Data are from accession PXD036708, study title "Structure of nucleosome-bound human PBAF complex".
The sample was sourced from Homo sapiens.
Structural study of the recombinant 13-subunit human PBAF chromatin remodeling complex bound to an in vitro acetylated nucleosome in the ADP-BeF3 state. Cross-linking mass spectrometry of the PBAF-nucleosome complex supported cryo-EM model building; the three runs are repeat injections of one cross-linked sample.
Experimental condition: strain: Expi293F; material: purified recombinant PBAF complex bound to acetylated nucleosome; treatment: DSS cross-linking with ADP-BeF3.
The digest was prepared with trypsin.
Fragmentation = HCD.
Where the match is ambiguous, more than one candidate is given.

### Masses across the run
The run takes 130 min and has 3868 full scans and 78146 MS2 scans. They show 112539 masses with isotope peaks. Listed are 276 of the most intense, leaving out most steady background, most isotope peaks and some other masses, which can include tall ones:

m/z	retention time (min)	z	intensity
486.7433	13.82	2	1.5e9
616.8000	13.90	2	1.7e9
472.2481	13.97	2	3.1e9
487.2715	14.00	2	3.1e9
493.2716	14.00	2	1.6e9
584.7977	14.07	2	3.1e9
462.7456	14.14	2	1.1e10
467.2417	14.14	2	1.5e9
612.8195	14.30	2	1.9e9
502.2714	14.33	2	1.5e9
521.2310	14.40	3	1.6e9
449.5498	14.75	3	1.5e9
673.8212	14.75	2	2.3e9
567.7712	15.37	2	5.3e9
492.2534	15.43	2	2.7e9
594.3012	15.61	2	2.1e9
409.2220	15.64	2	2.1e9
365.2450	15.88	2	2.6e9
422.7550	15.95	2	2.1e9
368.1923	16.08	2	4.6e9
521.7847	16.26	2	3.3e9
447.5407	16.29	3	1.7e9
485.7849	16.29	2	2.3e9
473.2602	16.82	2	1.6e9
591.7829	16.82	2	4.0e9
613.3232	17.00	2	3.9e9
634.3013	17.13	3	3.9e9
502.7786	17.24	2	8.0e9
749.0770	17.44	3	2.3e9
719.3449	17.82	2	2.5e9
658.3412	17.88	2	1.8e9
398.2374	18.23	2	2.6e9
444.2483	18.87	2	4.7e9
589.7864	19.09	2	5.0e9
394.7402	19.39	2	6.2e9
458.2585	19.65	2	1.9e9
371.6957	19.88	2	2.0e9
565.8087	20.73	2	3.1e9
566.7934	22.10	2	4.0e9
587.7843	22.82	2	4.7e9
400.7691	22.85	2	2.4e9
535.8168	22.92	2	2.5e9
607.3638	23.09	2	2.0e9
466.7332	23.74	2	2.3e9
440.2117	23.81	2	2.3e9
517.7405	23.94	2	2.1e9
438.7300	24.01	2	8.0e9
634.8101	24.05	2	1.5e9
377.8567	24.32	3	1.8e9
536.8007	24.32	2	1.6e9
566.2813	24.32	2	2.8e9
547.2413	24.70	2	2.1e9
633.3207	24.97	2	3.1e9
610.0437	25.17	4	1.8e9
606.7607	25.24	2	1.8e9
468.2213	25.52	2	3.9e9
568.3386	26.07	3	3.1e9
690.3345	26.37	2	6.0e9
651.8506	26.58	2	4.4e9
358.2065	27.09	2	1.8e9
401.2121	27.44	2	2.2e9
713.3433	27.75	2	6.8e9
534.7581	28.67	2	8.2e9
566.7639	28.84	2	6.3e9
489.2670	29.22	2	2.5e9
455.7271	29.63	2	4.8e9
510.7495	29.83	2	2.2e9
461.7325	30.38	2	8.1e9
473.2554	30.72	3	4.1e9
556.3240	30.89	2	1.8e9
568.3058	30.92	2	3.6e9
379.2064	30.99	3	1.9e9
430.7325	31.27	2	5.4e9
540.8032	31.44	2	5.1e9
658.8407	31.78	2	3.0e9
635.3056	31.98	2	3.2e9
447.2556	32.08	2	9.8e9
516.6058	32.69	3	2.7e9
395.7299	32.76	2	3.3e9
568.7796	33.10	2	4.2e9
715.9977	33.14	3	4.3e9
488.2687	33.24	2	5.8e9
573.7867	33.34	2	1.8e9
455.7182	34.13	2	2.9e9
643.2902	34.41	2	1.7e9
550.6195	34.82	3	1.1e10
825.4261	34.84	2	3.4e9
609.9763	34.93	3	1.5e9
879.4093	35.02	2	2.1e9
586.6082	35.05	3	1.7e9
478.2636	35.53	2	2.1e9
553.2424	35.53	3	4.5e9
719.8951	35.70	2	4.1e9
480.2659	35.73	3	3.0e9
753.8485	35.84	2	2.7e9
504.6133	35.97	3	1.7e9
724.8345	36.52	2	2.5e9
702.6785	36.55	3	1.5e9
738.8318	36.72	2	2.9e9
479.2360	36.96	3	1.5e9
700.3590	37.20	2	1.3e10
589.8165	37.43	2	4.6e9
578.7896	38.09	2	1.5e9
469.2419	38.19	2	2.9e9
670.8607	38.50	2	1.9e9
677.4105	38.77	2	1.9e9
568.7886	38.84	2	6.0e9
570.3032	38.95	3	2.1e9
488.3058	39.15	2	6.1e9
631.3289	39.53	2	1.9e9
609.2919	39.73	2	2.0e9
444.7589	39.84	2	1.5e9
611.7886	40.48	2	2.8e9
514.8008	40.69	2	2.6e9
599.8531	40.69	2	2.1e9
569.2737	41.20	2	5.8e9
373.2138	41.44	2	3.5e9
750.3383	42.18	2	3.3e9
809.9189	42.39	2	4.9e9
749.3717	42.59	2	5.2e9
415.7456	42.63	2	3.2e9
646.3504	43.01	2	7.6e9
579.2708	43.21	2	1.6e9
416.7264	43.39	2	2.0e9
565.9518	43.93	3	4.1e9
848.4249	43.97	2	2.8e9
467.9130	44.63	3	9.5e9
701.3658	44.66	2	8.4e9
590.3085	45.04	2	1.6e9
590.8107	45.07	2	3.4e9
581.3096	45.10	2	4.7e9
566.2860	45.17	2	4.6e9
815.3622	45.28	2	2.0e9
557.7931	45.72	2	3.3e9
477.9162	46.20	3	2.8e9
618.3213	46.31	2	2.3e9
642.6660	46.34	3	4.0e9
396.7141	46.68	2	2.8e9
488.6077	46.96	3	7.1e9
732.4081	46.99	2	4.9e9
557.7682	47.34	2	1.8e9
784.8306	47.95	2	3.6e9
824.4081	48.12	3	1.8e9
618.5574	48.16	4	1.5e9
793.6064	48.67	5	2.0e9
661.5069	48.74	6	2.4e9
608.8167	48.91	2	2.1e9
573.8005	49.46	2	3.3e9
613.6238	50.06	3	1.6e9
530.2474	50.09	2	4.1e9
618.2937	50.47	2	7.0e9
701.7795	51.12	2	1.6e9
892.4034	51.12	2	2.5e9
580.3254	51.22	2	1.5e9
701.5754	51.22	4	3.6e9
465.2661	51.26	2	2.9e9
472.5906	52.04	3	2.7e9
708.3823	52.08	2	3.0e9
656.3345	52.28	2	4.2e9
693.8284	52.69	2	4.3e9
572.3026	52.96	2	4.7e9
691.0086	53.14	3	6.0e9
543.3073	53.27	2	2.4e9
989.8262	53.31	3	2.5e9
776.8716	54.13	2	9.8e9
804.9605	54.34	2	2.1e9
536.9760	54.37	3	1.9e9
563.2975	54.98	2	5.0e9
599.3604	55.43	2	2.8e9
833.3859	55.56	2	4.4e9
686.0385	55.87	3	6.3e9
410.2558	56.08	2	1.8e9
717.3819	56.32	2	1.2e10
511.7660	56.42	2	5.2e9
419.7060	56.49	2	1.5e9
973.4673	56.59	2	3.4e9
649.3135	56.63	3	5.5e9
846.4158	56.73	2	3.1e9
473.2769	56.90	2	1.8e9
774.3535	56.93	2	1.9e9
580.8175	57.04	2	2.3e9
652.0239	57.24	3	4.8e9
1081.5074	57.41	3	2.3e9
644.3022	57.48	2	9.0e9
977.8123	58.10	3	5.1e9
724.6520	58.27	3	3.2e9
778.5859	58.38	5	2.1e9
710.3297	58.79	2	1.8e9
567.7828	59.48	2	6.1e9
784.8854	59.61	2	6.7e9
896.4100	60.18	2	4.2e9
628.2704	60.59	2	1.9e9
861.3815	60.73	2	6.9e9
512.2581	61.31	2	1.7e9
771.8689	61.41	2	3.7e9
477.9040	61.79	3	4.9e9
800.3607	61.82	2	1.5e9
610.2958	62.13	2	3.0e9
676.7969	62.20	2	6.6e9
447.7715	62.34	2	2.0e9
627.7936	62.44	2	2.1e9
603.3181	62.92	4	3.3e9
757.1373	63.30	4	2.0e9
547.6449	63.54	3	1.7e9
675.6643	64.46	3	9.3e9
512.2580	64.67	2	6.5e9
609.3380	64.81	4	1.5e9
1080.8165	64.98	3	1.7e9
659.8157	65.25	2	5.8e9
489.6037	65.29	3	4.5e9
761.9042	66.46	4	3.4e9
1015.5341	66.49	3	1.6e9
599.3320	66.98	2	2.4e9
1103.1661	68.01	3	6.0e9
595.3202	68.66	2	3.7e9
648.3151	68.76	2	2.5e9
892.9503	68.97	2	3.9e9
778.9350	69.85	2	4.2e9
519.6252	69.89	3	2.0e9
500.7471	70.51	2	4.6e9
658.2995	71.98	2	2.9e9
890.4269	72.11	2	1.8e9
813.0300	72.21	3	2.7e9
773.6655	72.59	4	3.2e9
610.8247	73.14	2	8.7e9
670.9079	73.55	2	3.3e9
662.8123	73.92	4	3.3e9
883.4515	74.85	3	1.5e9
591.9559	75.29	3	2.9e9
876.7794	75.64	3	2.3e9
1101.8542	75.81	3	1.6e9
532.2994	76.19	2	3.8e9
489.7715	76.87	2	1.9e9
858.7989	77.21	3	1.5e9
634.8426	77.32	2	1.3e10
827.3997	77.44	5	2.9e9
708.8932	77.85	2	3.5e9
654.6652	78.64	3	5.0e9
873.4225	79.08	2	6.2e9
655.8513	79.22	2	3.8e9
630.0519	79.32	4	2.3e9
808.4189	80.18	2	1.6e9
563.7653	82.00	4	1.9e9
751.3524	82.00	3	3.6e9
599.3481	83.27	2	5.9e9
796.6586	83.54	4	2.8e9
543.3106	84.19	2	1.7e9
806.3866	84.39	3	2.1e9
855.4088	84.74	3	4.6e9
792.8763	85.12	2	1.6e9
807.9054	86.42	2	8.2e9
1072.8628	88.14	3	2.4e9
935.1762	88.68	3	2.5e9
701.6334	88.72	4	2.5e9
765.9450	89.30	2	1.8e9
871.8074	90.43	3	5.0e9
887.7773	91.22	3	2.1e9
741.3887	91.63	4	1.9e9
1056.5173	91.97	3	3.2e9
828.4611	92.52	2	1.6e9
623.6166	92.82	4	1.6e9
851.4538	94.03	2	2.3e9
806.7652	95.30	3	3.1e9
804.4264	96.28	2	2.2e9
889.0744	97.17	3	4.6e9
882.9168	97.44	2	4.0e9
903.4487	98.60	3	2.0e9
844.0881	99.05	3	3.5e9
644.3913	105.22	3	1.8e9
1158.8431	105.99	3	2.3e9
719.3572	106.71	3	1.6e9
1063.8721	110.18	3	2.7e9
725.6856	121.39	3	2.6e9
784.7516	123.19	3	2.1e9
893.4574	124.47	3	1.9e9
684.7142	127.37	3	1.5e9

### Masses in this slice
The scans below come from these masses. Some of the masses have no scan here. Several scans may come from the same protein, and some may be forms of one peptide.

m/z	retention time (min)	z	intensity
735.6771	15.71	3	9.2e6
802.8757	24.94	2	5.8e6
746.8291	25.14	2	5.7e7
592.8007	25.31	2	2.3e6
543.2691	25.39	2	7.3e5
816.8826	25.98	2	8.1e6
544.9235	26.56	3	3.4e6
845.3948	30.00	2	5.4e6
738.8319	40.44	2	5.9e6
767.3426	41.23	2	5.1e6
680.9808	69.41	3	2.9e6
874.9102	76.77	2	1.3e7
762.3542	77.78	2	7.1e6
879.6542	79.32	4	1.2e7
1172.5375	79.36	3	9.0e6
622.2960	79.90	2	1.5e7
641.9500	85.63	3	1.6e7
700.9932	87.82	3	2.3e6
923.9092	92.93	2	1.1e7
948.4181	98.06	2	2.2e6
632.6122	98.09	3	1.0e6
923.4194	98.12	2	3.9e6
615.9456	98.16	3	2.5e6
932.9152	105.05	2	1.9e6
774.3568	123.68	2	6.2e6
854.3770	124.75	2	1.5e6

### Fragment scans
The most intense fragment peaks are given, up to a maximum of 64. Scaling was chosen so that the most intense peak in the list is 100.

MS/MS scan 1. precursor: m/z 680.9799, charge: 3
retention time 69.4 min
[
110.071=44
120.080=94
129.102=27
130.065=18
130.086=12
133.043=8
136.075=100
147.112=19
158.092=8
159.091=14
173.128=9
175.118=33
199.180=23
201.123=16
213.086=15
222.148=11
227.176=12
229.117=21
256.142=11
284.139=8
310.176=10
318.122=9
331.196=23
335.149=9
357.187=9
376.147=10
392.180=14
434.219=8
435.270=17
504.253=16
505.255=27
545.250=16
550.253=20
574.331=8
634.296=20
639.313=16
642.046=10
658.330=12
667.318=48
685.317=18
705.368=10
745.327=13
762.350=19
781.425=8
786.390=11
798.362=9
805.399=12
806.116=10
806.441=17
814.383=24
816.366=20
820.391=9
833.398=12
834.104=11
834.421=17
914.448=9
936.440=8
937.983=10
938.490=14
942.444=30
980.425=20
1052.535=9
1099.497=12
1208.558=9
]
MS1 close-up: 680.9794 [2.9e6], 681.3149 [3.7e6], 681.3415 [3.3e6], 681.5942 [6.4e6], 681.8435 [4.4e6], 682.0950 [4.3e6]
Ion assignments: no ion series assigned
Interpretation: not identified

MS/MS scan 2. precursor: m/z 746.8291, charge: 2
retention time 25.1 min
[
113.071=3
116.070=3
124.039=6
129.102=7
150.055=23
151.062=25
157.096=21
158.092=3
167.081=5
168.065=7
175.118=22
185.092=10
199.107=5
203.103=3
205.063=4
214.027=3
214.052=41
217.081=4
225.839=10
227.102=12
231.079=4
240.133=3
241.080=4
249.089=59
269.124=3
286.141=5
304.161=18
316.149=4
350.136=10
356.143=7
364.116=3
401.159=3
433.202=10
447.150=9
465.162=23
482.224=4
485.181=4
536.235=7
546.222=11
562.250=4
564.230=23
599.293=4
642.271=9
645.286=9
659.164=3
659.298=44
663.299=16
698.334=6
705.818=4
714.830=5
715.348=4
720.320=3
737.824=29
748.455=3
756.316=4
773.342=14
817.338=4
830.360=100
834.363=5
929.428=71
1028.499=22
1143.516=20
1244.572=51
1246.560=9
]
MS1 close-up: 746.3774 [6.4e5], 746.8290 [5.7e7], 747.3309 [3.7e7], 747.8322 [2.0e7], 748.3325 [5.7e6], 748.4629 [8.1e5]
Ion assignments: [(175.118, "y1"), (304.161, "y2"), (433.202, "y3"), (562.250, "y4"), (659.298, "y5"), (773.342, "y6"), (830.360, "y7"), (929.428, "y8"), (1028.499, "y9"), (1143.516, "y10"), (1244.572, "y11"), (249.089, "b2"), (350.136, "b3"), (465.162, "b4"), (564.230, "b5"), (663.299, "b6"), (720.320, "b7"), (834.363, "b8"), (158.092, "y1-NH3"), (642.271, "y5-NH3"), (756.316, "y6-NH3"), (185.092, "b2-CH4SO"), (231.079, "b2-H2O"), (447.150, "b4-H2O"), (546.222, "b5-H2O"), (645.286, "b6-H2O"), (817.338, "b8-NH3"), (536.235, "a5"), (714.830, "prec-CH4SO^2"), (737.824, "prec-H2O^2"), (129.102, "internal VG-CO"), (157.096, "internal VG"), (199.107, "internal PE-CO"), (217.081, "internal TD"), (227.102, "internal PE"), (269.124, "internal GNP"), (316.149, "internal TDV"), (356.143, "internal PEE"), (364.116, "internal M(ox)TD")]
Interpretation: TM(ox)TDVVGNPEEER, 0.99

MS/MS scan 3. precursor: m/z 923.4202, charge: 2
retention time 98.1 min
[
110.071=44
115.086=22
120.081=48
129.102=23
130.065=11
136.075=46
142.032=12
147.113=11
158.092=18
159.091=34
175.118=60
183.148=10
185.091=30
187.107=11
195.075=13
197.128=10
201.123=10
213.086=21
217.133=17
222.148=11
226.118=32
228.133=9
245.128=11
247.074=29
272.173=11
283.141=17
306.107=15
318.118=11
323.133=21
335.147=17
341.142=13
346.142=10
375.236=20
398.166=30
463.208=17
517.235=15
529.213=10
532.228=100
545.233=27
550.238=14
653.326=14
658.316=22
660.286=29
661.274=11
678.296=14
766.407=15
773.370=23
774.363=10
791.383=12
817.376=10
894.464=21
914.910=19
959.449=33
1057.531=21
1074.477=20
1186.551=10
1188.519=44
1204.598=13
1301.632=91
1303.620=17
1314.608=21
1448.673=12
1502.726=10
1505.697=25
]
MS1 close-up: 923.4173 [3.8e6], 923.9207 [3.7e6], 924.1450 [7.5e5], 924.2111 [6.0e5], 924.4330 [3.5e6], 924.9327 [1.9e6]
Ion assignments: [(175.118, "y1"), (335.147, "y2"), (463.208, "y3"), (532.228, "y4"), (660.286, "y5"), (773.370, "y6"), (959.449, "y7"), (1074.477, "y8"), (1188.519, "y9"), (1448.673, "y11"), (1505.697, "y12"), (817.376, "y13^2"), (213.086, "b2"), (341.142, "b3"), (398.166, "b4"), (545.233, "b5"), (658.316, "b6"), (1186.551, "b10"), (1314.608, "b11"), (158.092, "y1-NH3"), (318.118, "y2-NH3"), (195.075, "b2-H2O"), (323.133, "b3-H2O"), (185.091, "a2"), (914.910, "prec-NH3^2"), (226.118, "internal PQ"), (228.133, "internal IN"), (283.141, "internal PQG"), (120.081, "Imm-F"), (159.091, "Imm-W")]
Interpretation: DPQGFINDWLQS(-h2o)QC(cam)R, 0.55; alternatively DPQGFIND(-h2o)WLQSQC(cam)R, 0.10
The doubt is over which residue is modified.

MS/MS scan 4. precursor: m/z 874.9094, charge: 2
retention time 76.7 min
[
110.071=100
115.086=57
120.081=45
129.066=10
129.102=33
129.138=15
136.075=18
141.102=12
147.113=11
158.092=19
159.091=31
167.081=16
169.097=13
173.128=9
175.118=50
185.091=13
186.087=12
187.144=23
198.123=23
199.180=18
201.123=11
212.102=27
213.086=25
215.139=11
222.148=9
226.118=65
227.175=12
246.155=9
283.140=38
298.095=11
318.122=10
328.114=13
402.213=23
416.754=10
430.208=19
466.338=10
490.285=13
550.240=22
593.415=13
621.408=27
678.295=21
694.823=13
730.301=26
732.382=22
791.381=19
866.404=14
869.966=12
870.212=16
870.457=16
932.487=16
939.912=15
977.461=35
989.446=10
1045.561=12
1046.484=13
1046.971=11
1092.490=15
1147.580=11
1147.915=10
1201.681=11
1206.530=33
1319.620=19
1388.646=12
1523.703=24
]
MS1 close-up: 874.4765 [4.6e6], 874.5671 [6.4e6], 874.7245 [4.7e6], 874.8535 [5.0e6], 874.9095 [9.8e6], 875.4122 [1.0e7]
Ion assignments: [(175.118, "y1"), (550.240, "y4"), (678.295, "y5"), (791.381, "y6"), (977.461, "y7"), (1092.490, "y8"), (1206.530, "y9"), (1319.620, "y10"), (1523.703, "y12"), (226.118, "b2"), (283.140, "b3"), (430.208, "b4"), (158.092, "y1-NH3"), (318.122, "y2-NH3"), (198.123, "a2"), (402.213, "a4"), (866.404, "prec-NH3^2"), (120.081, "Imm-F"), (159.091, "Imm-W")]
Interpretation: PQGFINDWLQSQC(cam)R, 0.99

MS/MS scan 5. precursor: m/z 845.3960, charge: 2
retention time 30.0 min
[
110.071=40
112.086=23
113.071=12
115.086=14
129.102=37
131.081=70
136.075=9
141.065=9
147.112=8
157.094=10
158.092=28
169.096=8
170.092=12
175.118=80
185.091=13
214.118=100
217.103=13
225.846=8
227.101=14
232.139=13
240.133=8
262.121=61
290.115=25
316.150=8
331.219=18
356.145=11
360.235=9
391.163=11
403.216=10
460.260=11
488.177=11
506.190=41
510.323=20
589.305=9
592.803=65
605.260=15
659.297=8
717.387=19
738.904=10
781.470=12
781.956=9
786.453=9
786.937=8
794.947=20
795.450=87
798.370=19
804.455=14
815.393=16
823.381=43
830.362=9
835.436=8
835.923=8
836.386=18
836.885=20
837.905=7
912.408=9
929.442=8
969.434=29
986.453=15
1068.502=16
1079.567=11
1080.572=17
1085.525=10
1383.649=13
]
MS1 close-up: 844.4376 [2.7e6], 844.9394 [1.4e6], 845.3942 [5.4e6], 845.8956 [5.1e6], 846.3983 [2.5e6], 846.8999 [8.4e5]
Ion assignments: [(175.118, "y1"), (331.219, "y2"), (460.260, "y3"), (589.305, "y4"), (815.393, "y6"), (929.442, "y7"), (986.453, "y8"), (1085.525, "y9"), (592.803, "y10^2"), (290.115, "b2"), (391.163, "b3"), (506.190, "b4"), (605.260, "b5"), (158.092, "y1-NH3"), (798.370, "y6-NH3"), (912.408, "y7-NH3"), (969.434, "y8-NH3"), (1068.502, "y9-NH3"), (1383.649, "y12-NH3"), (488.177, "b4-H2O"), (131.081, "a1"), (262.121, "a2"), (836.386, "prec-H2O^2"), (836.885, "prec-NH3^2"), (227.101, "internal PE"), (316.150, "internal TDV"), (356.145, "internal PEE"), (112.086, "Imm-R-NH3")]
Interpretation: (cam)-TMTDVVGNPEEERR, 0.65; alternatively TM(cam)TDVVGNPEEERR, 0.10
The doubt is over which residue is modified.

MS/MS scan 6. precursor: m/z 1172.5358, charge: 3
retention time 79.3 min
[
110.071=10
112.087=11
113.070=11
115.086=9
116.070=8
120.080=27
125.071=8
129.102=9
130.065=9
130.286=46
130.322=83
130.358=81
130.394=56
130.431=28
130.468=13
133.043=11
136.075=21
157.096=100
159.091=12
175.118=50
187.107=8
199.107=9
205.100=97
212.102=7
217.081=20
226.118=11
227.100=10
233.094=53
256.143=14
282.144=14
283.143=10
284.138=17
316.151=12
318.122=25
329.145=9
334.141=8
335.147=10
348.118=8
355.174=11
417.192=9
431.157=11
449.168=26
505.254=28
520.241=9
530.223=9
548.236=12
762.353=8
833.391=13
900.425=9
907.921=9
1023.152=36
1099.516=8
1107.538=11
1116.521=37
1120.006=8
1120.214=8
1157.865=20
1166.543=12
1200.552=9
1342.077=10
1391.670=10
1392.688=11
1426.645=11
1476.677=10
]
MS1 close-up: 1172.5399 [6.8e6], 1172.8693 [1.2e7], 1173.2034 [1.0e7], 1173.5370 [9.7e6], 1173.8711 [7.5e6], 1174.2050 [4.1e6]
Ion assignments: [(175.118, "y1"), (335.147, "y2"), (505.254, "y4"), (762.353, "y6"), (833.391, "y7"), (1116.521, "y9"), (1107.538, "y17^2"), (233.094, "b2"), (334.141, "b3"), (449.168, "b4"), (548.236, "b5"), (907.921, "b16^2"), (1200.552, "b20^2"), (318.122, "y2-NH3"), (1426.645, "y23-NH3^2"), (431.157, "b4-H2O"), (530.223, "b5-H2O"), (205.100, "a2"), (520.241, "a5"), (1166.543, "prec-H2O^3"), (129.102, "internal VG-CO"), (157.096, "internal VG"), (199.107, "internal PE-CO"), (212.102, "internal NP"), (217.081, "internal TD"), (226.118, "internal QP"), (227.100, "internal PE"), (256.143, "internal PW-CO"), (284.138, "internal PW"), (316.151, "internal TDV"), (329.145, "internal AQE"), (348.118, "internal MTD"), (355.174, "internal PWA"), (112.087, "Imm-R-NH3"), (120.080, "Imm-F"), (133.043, "Imm-C(cam)"), (136.075, "Imm-Y"), (159.091, "Imm-W")]
Interpretation: TMTDVVGNPEEERRAEFYFQPWAQEAVC(cam)R, 0.90

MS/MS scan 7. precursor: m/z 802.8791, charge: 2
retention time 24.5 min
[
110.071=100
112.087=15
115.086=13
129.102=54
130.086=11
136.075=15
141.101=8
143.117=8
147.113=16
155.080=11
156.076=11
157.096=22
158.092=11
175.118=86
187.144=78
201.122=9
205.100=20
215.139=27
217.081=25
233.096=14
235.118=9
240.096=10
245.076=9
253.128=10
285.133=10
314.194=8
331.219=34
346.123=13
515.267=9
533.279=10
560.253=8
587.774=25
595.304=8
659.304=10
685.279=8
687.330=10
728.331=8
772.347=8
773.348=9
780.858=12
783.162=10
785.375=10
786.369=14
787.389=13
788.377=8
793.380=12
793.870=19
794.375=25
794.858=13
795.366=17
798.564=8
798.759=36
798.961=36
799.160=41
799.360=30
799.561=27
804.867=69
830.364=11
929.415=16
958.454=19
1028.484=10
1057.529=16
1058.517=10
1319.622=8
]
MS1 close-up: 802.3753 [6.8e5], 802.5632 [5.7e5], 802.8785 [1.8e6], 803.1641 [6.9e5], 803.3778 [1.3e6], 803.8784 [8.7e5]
Against scan 2, this peptide measures about 112.10 Da heavier. Recurring here: that scan's y1, y5, y6, y7, y8 and y9.
Ion assignments: [(175.118, "y1"), (659.304, "y5"), (773.348, "y6"), (830.364, "y7"), (929.415, "y8"), (1028.484, "y9"), (158.092, "y1-NH3"), (793.870, "prec-H2O^2"), (794.375, "prec-NH3^2"), (112.087, "Imm-R-NH3")]
Interpretation: KTMTDVVGNPEEER, 0.90; alternatively TLTDEVNSPDSDRR, 0.05
Another sequence also explains some of the peaks.

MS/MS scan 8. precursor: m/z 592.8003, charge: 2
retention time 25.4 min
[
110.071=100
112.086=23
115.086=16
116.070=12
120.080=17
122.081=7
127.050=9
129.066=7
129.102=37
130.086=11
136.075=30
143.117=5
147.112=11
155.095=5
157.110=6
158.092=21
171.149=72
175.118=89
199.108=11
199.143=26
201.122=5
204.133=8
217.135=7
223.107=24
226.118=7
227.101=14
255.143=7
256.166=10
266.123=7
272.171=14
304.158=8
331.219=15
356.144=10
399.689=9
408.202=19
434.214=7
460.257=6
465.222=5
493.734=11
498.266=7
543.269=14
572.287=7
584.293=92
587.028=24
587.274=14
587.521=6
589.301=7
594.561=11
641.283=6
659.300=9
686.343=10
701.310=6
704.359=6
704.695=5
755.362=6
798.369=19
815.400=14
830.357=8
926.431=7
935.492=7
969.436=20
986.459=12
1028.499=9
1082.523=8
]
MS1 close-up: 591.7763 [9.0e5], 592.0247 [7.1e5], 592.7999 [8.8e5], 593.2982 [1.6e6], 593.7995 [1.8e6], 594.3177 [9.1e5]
Ion assignments: [(175.118, "y1"), (331.219, "y2"), (460.257, "y3"), (589.301, "y4"), (815.400, "y6"), (408.202, "y6^2"), (465.222, "y7^2"), (986.459, "y8"), (493.734, "y8^2"), (543.269, "y9^2"), (199.143, "b2"), (256.166, "b3"), (158.092, "y1-NH3"), (701.310, "y5-NH3"), (798.369, "y6-NH3"), (399.689, "y6-NH3^2"), (969.436, "y8-NH3"), (171.149, "a2"), (584.293, "prec-NH3^2"), (199.108, "internal PE-CO"), (227.101, "internal PE"), (356.144, "internal PEE"), (641.283, "internal PEEER"), (112.086, "Imm-R-NH3")]
Interpretation: VVGNPEEERR, 0.99

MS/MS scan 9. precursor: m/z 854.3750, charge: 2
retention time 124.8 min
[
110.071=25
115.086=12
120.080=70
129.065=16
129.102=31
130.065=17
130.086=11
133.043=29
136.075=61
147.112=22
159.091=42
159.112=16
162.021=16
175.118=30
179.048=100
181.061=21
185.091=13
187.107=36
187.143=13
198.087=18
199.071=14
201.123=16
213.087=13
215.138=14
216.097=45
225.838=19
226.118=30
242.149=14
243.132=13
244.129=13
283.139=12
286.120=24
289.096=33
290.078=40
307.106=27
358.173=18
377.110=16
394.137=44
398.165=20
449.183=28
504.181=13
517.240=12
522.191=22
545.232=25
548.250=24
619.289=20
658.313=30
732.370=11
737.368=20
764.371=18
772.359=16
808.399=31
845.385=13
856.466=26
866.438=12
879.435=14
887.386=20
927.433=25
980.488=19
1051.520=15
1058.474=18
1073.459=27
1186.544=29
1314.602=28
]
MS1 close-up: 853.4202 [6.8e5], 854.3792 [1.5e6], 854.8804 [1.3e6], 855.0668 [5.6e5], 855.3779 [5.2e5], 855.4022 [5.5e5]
Ion assignments: [(179.048, "y1"), (307.106, "y2"), (394.137, "y3"), (522.191, "y4"), (213.087, "b2"), (398.165, "b4"), (545.232, "b5"), (658.313, "b6"), (772.359, "b7"), (887.386, "b8"), (1073.459, "b9"), (1186.544, "b10"), (1314.602, "b11"), (289.096, "y2-H2O"), (290.078, "y2-NH3"), (377.110, "y3-NH3"), (504.181, "y4-H2O"), (185.091, "a2"), (517.240, "a5"), (283.139, "internal PQG"), (120.080, "Imm-F"), (133.043, "Imm-C(cam)"), (159.091, "Imm-W")]
Interpretation: DPQGFINDWLQSQC(cam), 0.99

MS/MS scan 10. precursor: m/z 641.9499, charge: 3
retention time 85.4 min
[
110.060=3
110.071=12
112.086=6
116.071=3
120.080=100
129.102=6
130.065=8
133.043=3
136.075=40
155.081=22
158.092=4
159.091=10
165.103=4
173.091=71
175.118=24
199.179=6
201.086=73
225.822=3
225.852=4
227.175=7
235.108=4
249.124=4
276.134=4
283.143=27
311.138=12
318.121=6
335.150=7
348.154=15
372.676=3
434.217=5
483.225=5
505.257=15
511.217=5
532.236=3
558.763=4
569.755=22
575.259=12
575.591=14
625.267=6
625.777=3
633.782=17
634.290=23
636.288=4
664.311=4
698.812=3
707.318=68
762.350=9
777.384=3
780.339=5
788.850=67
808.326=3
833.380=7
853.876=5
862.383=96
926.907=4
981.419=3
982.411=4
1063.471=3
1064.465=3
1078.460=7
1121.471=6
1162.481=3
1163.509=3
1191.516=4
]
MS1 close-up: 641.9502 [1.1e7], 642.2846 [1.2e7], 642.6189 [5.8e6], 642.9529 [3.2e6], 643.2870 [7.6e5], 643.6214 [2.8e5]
Ion assignments: no ion series assigned
Interpretation: none found

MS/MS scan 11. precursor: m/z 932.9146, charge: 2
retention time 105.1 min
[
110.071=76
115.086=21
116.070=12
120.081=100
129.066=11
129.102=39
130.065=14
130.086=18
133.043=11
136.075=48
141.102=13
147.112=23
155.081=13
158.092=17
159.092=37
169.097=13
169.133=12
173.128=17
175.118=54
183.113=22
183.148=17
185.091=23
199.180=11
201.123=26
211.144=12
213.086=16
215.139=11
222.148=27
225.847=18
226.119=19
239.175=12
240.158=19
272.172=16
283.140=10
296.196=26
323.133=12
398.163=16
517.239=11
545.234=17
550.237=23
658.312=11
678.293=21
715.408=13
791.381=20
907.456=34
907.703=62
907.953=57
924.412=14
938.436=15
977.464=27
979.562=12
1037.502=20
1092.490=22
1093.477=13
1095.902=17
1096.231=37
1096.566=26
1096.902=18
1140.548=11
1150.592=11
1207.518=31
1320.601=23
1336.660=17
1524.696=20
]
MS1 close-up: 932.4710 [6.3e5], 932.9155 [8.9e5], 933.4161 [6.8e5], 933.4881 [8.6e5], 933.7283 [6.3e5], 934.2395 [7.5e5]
Compared with scan 4, the neutral mass is about 116.01 Da heavier. The peaks in common include that scan's y1, y4, y5, y6, y7 and y8.
Ion assignments: [(175.118, "y1"), (550.237, "y4"), (678.293, "y5"), (791.381, "y6"), (977.464, "y7"), (1092.490, "y8"), (1207.518, "y9"), (1320.601, "y10"), (1524.696, "y12"), (213.086, "b2"), (398.163, "b4"), (545.234, "b5"), (658.312, "b6"), (158.092, "y1-NH3"), (323.133, "b3-H2O"), (185.091, "a2"), (517.239, "a5"), (924.412, "prec-NH3^2"), (283.140, "internal PQG"), (120.081, "Imm-F"), (133.043, "Imm-C(cam)"), (159.092, "Imm-W")]
Interpretation: DPQGFIN(deam)DWLQSQC(cam)R, 0.98

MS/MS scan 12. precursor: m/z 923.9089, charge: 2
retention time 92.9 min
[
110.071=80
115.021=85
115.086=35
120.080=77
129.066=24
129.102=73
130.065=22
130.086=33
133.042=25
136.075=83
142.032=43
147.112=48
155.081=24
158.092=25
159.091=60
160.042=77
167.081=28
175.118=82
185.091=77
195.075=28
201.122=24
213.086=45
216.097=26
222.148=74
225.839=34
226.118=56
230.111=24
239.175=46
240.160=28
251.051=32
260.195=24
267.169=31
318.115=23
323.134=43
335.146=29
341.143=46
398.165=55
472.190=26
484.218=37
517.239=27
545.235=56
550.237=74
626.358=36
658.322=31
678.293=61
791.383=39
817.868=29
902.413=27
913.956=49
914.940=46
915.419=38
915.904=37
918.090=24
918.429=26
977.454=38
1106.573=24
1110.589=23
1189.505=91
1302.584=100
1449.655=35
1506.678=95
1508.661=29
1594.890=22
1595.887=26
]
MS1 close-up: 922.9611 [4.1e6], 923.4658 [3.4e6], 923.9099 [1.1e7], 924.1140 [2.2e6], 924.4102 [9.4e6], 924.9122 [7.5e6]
Compared with scan 11, the neutral mass is about 18.01 Da lighter. The peaks in common include that scan's b4, b5, b6, y1, y4, y5, y6 and y7. Moved by the same mass: scan 11's y9 to 1189.505, y10 to 1302.584, y12 to 1506.678.
Ion assignments: [(175.118, "y1"), (335.146, "y2"), (550.237, "y4"), (678.293, "y5"), (791.383, "y6"), (977.454, "y7"), (1189.505, "y9"), (1302.584, "y10"), (1449.655, "y11"), (1506.678, "y12"), (817.868, "y13^2"), (213.086, "b2"), (341.143, "b3"), (398.165, "b4"), (545.235, "b5"), (658.322, "b6"), (158.092, "y1-NH3"), (195.075, "b2-H2O"), (323.134, "b3-H2O"), (185.091, "a2"), (517.239, "a5"), (216.097, "internal QS"), (226.118, "internal PQ"), (120.080, "Imm-F"), (133.042, "Imm-C(cam)"), (159.091, "Imm-W")]
Interpretation: DPQGFIN(-nh3)DWLQSQC(cam)R, 0.75

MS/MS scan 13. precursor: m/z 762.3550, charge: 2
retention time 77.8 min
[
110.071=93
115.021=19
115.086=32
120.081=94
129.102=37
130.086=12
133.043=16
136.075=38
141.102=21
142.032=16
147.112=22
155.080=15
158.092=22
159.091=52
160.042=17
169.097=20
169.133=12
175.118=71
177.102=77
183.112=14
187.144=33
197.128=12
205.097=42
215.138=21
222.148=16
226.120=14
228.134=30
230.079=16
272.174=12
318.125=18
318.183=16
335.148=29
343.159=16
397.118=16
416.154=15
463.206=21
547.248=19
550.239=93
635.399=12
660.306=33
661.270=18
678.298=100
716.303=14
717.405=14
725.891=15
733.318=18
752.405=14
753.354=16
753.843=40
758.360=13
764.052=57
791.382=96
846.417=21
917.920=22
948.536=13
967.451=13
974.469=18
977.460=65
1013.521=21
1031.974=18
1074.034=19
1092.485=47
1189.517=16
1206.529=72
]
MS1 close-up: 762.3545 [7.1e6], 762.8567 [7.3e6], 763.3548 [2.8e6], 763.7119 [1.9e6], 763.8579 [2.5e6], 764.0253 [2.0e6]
Against scan 4, the neutral mass is about 225.11 Da lighter. Shared peaks include that scan's y1, y4, y5, y6, y7, y8 and y9. Moved by the same mass: scan 4's b4 to 205.097 (b2 here).
Ion assignments: [(175.118, "y1"), (335.148, "y2"), (463.206, "y3"), (550.239, "y4"), (678.298, "y5"), (791.382, "y6"), (977.460, "y7"), (1092.485, "y8"), (1206.529, "y9"), (660.306, "y10^2"), (205.097, "b2"), (318.183, "b3"), (547.248, "b5"), (846.417, "b7"), (974.469, "b8"), (158.092, "y1-NH3"), (318.125, "y2-NH3"), (661.270, "y5-NH3"), (716.303, "b6-NH3"), (177.102, "a2"), (753.354, "prec-H2O^2"), (753.843, "prec-NH3^2"), (228.134, "internal IN"), (230.079, "internal ND"), (343.159, "internal IND"), (416.154, "internal NDW"), (120.081, "Imm-F"), (133.043, "Imm-C(cam)"), (159.091, "Imm-W")]
Interpretation: GFINDWLQSQC(cam)R, 0.99

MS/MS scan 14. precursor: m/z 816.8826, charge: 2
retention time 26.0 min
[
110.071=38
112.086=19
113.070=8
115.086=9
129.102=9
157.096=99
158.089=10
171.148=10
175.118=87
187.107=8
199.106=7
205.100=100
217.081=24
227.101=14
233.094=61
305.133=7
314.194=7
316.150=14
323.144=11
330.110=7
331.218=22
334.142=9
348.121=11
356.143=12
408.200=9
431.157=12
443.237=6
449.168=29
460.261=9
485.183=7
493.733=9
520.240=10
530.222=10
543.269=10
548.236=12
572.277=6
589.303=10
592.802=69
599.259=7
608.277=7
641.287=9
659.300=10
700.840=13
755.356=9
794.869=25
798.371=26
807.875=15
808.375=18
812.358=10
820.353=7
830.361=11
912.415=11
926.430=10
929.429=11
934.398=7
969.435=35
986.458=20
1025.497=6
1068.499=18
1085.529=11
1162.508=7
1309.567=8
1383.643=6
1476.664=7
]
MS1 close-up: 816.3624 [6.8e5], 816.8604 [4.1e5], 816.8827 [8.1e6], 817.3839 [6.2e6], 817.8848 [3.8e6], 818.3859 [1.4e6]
Against scan 8, this peptide measures about 448.16 Da heavier. Shared peaks include scan 8's y1, y2, y3, y4, y8, y8^2 and y9^2.
Ion assignments: [(175.118, "y1"), (331.218, "y2"), (460.261, "y3"), (589.303, "y4"), (986.458, "y8"), (493.733, "y8^2"), (1085.529, "y9"), (543.269, "y9^2"), (592.802, "y10^2"), (700.840, "y12^2"), (233.094, "b2"), (334.142, "b3"), (449.168, "b4"), (548.236, "b5"), (158.089, "y1-NH3"), (314.194, "y2-NH3"), (443.237, "y3-NH3"), (572.277, "y4-NH3"), (798.371, "y6-NH3"), (912.415, "y7-NH3"), (969.435, "y8-NH3"), (1068.499, "y9-NH3"), (1383.643, "y12-NH3"), (431.157, "b4-H2O"), (530.222, "b5-H2O"), (205.100, "a2"), (520.240, "a5"), (807.875, "prec-H2O^2"), (808.375, "prec-NH3^2"), (129.102, "internal VG-CO"), (157.096, "internal VG"), (199.106, "internal PE-CO"), (217.081, "internal TD"), (227.101, "internal PE"), (316.150, "internal TDV"), (330.110, "internal MTD-H2O"), (348.121, "internal MTD"), (356.143, "internal PEE"), (485.183, "internal PEEE"), (641.287, "internal PEEER"), (112.086, "Imm-R-NH3")]
Interpretation: TMTDVVGNPEEERR, 0.99

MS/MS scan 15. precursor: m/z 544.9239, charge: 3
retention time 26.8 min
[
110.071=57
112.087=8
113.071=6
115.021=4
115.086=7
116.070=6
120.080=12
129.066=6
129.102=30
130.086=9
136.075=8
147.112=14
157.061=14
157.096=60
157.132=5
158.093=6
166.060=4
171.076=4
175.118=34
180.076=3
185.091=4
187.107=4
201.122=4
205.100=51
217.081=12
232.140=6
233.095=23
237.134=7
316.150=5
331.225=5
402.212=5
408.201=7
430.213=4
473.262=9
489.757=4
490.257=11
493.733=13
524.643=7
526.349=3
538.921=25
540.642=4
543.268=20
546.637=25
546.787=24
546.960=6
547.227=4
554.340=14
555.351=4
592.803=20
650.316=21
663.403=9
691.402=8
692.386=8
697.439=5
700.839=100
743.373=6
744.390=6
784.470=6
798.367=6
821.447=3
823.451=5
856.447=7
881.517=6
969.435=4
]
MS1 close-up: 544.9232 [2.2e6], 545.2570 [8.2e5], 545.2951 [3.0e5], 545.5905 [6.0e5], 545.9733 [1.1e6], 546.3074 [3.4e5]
Same neutral mass as scan 14, at another charge. Recurring here: scan 14's b2, y1, y8^2, y9^2, y10^2 and y12^2.
Ion assignments: [(175.118, "y1"), (408.201, "y6^2"), (493.733, "y8^2"), (543.268, "y9^2"), (592.803, "y10^2"), (650.316, "y11^2"), (700.839, "y12^2"), (233.095, "b2"), (158.093, "y1-NH3"), (798.367, "y6-NH3"), (969.435, "y8-NH3"), (205.100, "a2"), (538.921, "prec-H2O^3"), (129.102, "internal VG-CO"), (157.096, "internal VG"), (217.081, "internal TD"), (316.150, "internal TDV"), (112.087, "Imm-R-NH3")]
Interpretation: TMTDVVGNPEEERR, 0.99

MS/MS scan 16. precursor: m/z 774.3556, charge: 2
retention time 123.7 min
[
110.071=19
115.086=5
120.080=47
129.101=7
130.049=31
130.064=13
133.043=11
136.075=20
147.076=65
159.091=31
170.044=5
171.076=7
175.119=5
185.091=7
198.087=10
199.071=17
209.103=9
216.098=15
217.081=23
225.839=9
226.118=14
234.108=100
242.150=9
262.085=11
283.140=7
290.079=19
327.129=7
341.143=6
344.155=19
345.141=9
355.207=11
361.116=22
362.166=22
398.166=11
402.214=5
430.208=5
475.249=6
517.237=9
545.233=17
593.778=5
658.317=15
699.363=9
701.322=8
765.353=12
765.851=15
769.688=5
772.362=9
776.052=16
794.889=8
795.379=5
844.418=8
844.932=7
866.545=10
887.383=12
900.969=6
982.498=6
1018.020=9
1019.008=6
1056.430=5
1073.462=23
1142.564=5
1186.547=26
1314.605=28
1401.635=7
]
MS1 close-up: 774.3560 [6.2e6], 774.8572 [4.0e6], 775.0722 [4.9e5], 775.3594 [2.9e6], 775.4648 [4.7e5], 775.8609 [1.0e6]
Against scan 9, this peptide measures about 160.04 Da lighter. Recurring here: that scan's b4, b5, b6, b7, b8, b9, b10 and b11.
Ion assignments: [(147.076, "y1"), (234.108, "y2"), (362.166, "y3"), (475.249, "y4"), (341.143, "b3"), (398.166, "b4"), (545.233, "b5"), (658.317, "b6"), (772.362, "b7"), (887.383, "b8"), (1073.462, "b9"), (1186.547, "b10"), (1314.605, "b11"), (1401.635, "b12"), (130.049, "y1-NH3"), (216.098, "y2-H2O"), (217.081, "y2-NH3"), (344.155, "y3-H2O"), (345.141, "y3-NH3"), (1056.430, "b9-NH3"), (185.091, "a2"), (517.237, "a5"), (765.353, "prec-H2O^2"), (765.851, "prec-NH3^2"), (226.118, "internal PQ"), (242.150, "internal LQ"), (283.140, "internal PQG"), (430.208, "internal PQGF"), (120.080, "Imm-F"), (159.091, "Imm-W")]
Interpretation: DPQGFINDWLQSQ, 0.99

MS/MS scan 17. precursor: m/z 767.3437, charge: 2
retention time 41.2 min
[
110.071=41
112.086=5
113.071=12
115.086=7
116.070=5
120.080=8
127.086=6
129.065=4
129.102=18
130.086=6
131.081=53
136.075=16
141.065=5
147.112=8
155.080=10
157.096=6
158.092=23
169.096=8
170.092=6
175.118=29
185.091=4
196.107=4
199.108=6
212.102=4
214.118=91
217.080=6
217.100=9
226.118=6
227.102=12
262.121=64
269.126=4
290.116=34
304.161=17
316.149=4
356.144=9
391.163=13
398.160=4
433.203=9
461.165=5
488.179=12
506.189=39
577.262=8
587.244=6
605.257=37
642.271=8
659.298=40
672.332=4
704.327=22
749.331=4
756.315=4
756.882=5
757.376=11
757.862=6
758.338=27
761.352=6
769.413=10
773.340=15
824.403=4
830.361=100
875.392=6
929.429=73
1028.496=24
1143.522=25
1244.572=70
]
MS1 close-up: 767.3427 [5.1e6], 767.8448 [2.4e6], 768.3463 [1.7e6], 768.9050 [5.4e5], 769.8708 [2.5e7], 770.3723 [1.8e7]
Against scan 2, the neutral mass is about 41.03 Da heavier. Shared peaks include that scan's y3, y5, y6, y7, y8, y9, y10 and y11. Shifted by that mass: that scan's b2 to 290.116, b3 to 391.163, b4 to 506.189, b5 to 605.257, b6 to 704.327.
Ion assignments: [(175.118, "y1"), (304.161, "y2"), (433.203, "y3"), (659.298, "y5"), (773.340, "y6"), (830.361, "y7"), (929.429, "y8"), (1028.496, "y9"), (1143.522, "y10"), (1244.572, "y11"), (290.116, "b2"), (391.163, "b3"), (506.189, "b4"), (605.257, "b5"), (704.327, "b6"), (761.352, "b7"), (875.392, "b8"), (158.092, "y1-NH3"), (642.271, "y5-NH3"), (756.315, "y6-NH3"), (488.179, "b4-H2O"), (587.244, "b5-H2O"), (131.081, "a1"), (262.121, "a2"), (577.262, "a5"), (758.338, "prec-H2O^2"), (129.102, "internal VG-CO"), (157.096, "internal VG"), (199.108, "internal PE-CO"), (212.102, "internal NP"), (217.080, "internal TD"), (227.102, "internal PE"), (316.149, "internal TDV"), (356.144, "internal PEE"), (112.086, "Imm-R-NH3")]
Interpretation: (cam)-TMTDVVGNPEEER, 0.60; alternatively TM(cam)TDVVGNPEEER, 0.10
The doubt is over which residue is modified.

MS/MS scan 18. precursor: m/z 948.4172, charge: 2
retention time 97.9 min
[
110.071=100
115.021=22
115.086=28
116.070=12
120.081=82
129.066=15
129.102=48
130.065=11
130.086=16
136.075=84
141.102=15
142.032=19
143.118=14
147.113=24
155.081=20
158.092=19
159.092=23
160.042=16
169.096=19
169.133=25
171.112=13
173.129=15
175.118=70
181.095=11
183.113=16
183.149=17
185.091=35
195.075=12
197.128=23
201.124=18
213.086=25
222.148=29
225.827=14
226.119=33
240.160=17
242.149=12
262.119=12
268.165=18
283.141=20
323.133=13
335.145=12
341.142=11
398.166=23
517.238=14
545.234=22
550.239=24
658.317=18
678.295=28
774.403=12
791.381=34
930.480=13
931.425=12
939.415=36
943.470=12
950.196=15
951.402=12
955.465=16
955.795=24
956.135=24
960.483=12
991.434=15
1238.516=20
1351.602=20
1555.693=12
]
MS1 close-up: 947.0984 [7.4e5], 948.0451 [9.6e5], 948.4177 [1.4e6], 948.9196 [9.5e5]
Compared with scan 11, this peptide measures about 31.01 Da heavier. Recurring here: scan 11's b2, b4, b5, b6, y1, y4, y5 and y6. Shifted by that mass: scan 11's y9 to 1238.516, y10 to 1351.602, y12 to 1555.693.
Ion assignments: [(175.118, "y1"), (335.145, "y2"), (550.239, "y4"), (678.295, "y5"), (791.381, "y6"), (1238.516, "y9"), (1351.602, "y10"), (1555.693, "y12"), (213.086, "b2"), (341.142, "b3"), (398.166, "b4"), (545.234, "b5"), (658.317, "b6"), (158.092, "y1-NH3"), (991.434, "y7-H2O"), (195.075, "b2-H2O"), (323.133, "b3-H2O"), (185.091, "a2"), (517.238, "a5"), (939.415, "prec-H2O^2"), (283.141, "internal PQG"), (120.081, "Imm-F"), (159.092, "Imm-W")]
Interpretation: DPQGFINDW(diox)LQSQC(cam)R, 0.85

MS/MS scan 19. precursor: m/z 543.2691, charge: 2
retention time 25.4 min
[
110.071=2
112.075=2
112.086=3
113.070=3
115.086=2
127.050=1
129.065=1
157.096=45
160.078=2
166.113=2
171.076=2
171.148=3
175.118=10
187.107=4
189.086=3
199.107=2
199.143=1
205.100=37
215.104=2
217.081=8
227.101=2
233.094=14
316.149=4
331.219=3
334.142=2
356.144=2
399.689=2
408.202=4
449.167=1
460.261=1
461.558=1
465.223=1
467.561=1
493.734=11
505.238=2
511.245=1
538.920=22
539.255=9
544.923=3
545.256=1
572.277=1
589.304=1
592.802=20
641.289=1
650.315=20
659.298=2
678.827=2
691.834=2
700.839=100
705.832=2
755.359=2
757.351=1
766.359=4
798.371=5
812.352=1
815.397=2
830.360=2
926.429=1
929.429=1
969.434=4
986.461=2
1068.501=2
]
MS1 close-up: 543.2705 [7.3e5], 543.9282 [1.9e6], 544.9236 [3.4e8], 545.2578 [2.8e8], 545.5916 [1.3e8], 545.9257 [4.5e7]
Compared with scan 8, this peptide measures about 99.06 Da lighter. Shared peaks include scan 8's y2, y3, y4, y6, y6^2, y7^2, y8 and y8^2.
Ion assignments: [(175.118, "y1"), (331.219, "y2"), (460.261, "y3"), (589.304, "y4"), (815.397, "y6"), (408.202, "y6^2"), (465.223, "y7^2"), (986.461, "y8"), (493.734, "y8^2"), (157.096, "b2"), (572.277, "y4-NH3"), (798.371, "y6-NH3"), (399.689, "y6-NH3^2"), (969.434, "y8-NH3"), (356.144, "internal PEE"), (641.289, "internal PEEER"), (112.086, "Imm-R-NH3")]
Interpretation: VGNPEEERR, 0.99

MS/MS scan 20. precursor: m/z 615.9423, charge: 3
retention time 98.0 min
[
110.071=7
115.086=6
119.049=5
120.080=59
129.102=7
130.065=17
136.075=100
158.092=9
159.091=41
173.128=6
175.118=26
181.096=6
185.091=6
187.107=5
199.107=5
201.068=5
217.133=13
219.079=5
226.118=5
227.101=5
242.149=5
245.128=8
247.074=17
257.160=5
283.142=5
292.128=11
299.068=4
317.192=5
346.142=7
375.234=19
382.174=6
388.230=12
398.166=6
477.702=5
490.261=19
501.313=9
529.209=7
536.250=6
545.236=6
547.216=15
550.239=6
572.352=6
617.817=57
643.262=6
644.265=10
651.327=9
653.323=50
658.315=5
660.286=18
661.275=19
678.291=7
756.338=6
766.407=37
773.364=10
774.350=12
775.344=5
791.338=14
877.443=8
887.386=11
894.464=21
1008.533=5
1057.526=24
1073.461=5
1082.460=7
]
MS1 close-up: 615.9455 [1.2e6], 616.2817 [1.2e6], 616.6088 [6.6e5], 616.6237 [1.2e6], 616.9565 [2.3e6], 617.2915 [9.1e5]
Ion assignments: no ion series assigned
Interpretation: unidentified

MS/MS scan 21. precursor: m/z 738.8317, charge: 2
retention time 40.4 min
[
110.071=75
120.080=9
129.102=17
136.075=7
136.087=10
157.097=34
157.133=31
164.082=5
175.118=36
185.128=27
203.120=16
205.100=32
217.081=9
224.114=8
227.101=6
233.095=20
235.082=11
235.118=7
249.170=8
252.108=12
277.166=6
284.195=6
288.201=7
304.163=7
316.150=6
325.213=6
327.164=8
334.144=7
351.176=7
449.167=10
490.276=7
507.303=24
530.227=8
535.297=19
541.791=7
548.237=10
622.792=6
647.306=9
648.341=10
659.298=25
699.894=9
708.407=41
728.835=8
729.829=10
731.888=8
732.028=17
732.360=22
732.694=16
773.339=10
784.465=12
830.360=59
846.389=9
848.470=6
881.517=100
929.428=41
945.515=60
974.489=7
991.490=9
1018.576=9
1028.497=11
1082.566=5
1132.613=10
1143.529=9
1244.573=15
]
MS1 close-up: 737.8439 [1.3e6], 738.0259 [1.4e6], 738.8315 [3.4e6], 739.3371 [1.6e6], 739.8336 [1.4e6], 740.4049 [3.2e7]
Against scan 2, this peptide measures about 15.99 Da lighter. Shared peaks include that scan's y2, y5, y6, y7, y8, y9, y10 and y11. Shifted by that mass: that scan's b2 to 233.095, b3 to 334.144, b4 to 449.167, b5 to 548.237, b6 to 647.306.
Ion assignments: [(175.118, "y1"), (304.163, "y2"), (659.298, "y5"), (773.339, "y6"), (830.360, "y7"), (929.428, "y8"), (1028.497, "y9"), (1143.529, "y10"), (1244.573, "y11"), (622.792, "y11^2"), (233.095, "b2"), (334.144, "b3"), (449.167, "b4"), (548.237, "b5"), (647.306, "b6"), (530.227, "b5-H2O"), (205.100, "a2"), (729.829, "prec-H2O^2"), (316.150, "internal TDV")]
Interpretation: TMTDVVGNPEEER, 0.99

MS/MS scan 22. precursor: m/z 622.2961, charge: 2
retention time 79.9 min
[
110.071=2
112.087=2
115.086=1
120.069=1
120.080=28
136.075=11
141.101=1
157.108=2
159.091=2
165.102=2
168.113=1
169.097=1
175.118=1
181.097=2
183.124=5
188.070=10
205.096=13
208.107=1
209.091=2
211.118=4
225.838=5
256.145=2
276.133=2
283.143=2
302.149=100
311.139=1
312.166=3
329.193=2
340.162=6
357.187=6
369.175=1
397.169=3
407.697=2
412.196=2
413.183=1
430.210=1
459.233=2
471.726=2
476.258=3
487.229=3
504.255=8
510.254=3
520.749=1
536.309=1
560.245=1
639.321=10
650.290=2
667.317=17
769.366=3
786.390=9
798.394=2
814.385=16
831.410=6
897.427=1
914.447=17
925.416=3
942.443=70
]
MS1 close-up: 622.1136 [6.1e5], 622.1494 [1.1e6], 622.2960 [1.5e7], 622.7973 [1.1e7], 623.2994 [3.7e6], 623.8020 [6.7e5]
Ion assignments: [(205.096, "y1"), (302.149, "y2"), (430.210, "y3"), (357.187, "b3"), (504.255, "b4"), (667.317, "b5"), (814.385, "b6"), (407.697, "b6^2"), (942.443, "b7"), (471.726, "b7^2"), (412.196, "y3-H2O"), (413.183, "y3-NH3"), (560.245, "y4-NH3"), (211.118, "b2-NH3"), (340.162, "b3-NH3"), (487.229, "b4-NH3"), (650.290, "b5-NH3"), (925.416, "b7-NH3"), (329.193, "a3"), (476.258, "a4"), (639.321, "a5"), (786.390, "a6"), (914.447, "a7"), (276.133, "internal FQ"), (283.143, "internal FY-CO"), (311.139, "internal FY"), (112.087, "Imm-R-NH3"), (120.080, "Imm-F"), (136.075, "Imm-Y"), (159.091, "Imm-W")]
Interpretation: RAEFYFQPW, 0.99

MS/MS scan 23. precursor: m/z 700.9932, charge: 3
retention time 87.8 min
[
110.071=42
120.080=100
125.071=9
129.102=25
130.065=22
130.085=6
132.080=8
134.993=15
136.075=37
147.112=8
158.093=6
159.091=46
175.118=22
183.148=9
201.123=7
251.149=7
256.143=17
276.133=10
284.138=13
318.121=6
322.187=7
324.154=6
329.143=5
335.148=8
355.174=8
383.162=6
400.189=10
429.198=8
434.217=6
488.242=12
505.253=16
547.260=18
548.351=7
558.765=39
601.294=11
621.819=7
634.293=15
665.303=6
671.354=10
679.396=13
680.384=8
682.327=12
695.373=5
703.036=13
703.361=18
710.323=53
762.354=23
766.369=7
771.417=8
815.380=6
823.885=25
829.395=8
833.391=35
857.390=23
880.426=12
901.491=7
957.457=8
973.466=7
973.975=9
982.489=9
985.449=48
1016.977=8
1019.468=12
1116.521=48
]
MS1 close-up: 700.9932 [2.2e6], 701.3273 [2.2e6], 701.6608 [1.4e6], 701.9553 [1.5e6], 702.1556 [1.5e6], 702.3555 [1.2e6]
Relative to scan 6, the neutral mass is about 1414.63 Da lighter. Recurring here: scan 6's y1, y2, y4, y6, y7 and y9.
Ion assignments: [(175.118, "y1"), (335.148, "y2"), (434.217, "y3"), (505.253, "y4"), (634.293, "y5"), (762.354, "y6"), (833.391, "y7"), (1019.468, "y8"), (1116.521, "y9"), (558.765, "y9^2"), (400.189, "b3"), (547.260, "b4"), (710.323, "b5"), (857.390, "b6"), (429.198, "b6^2"), (985.449, "b7"), (158.093, "y1-NH3"), (318.121, "y2-NH3"), (815.380, "y7-H2O"), (383.162, "b3-NH3"), (682.327, "a5"), (829.395, "a6"), (957.457, "a7"), (256.143, "internal PW-CO"), (276.133, "internal FQ"), (284.138, "internal PW"), (329.143, "internal AQE"), (355.174, "internal PWA"), (120.080, "Imm-F"), (136.075, "Imm-Y"), (159.091, "Imm-W")]
Interpretation: (carb)-RAEFYFQPWAQEAVC(cam)R, 0.85

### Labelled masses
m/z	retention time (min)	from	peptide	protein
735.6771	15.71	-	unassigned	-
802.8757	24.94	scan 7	KTMTDVVGNPEEER	SMARCD1
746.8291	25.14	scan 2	TM(ox)TDVVGNPEEER	SMARCD1
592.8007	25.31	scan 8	VVGNPEEERR	SMARCD1
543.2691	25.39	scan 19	VGNPEEERR	SMARCD1
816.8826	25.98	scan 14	TMTDVVGNPEEERR	SMARCD1
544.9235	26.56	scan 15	TMTDVVGNPEEERR	SMARCD1
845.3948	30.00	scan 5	(cam)-TMTDVVGNPEEERR (uncertain)	SMARCD1, if the peptide is right
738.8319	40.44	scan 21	TMTDVVGNPEEER	SMARCD1
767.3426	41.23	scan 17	(cam)-TMTDVVGNPEEER (uncertain)	SMARCD1, if the peptide is right
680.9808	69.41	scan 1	unassigned	-
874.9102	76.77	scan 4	PQGFINDWLQSQC(cam)R	SMARCD1
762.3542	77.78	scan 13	GFINDWLQSQC(cam)R	SMARCD1
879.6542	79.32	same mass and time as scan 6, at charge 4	TMTDVVGNPEEERRAEFYFQPWAQEAVC(cam)R	SMARCD1
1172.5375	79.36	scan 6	TMTDVVGNPEEERRAEFYFQPWAQEAVC(cam)R	SMARCD1
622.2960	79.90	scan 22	RAEFYFQPW	SMARCD1
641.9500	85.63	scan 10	unassigned	-
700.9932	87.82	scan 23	(carb)-RAEFYFQPWAQEAVC(cam)R	SMARCD1
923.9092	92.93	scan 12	DPQGFIN(-nh3)DWLQSQC(cam)R (uncertain)	SMARCD1, if the peptide is right
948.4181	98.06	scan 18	DPQGFINDW(diox)LQSQC(cam)R	SMARCD1
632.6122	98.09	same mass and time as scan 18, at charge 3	DPQGFINDW(diox)LQSQC(cam)R	SMARCD1
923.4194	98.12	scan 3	DPQGFINDWLQS(-h2o)QC(cam)R (uncertain)	SMARCD1, if the peptide is right
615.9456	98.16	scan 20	unassigned	-
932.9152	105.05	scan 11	DPQGFIN(deam)DWLQSQC(cam)R	SMARCD1
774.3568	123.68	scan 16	DPQGFINDWLQSQ	SMARCD1
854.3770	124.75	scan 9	DPQGFINDWLQSQC(cam)	SMARCD1

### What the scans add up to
- Scans 2, 4, 6, 7, 8, 9, 11, 13, 14, 15, 16, 18, 19, 21, 22 and 23: 13 peptides of SWI/SNF-related matrix-associated actin-dependent regulator of chromatin subfamily D member 1 (SMARCD1, Q96GM5). These scans cover residues 447-461 and 464-493 of its 515 residues. Scans 3, 5, 12 and 17 may belong here too.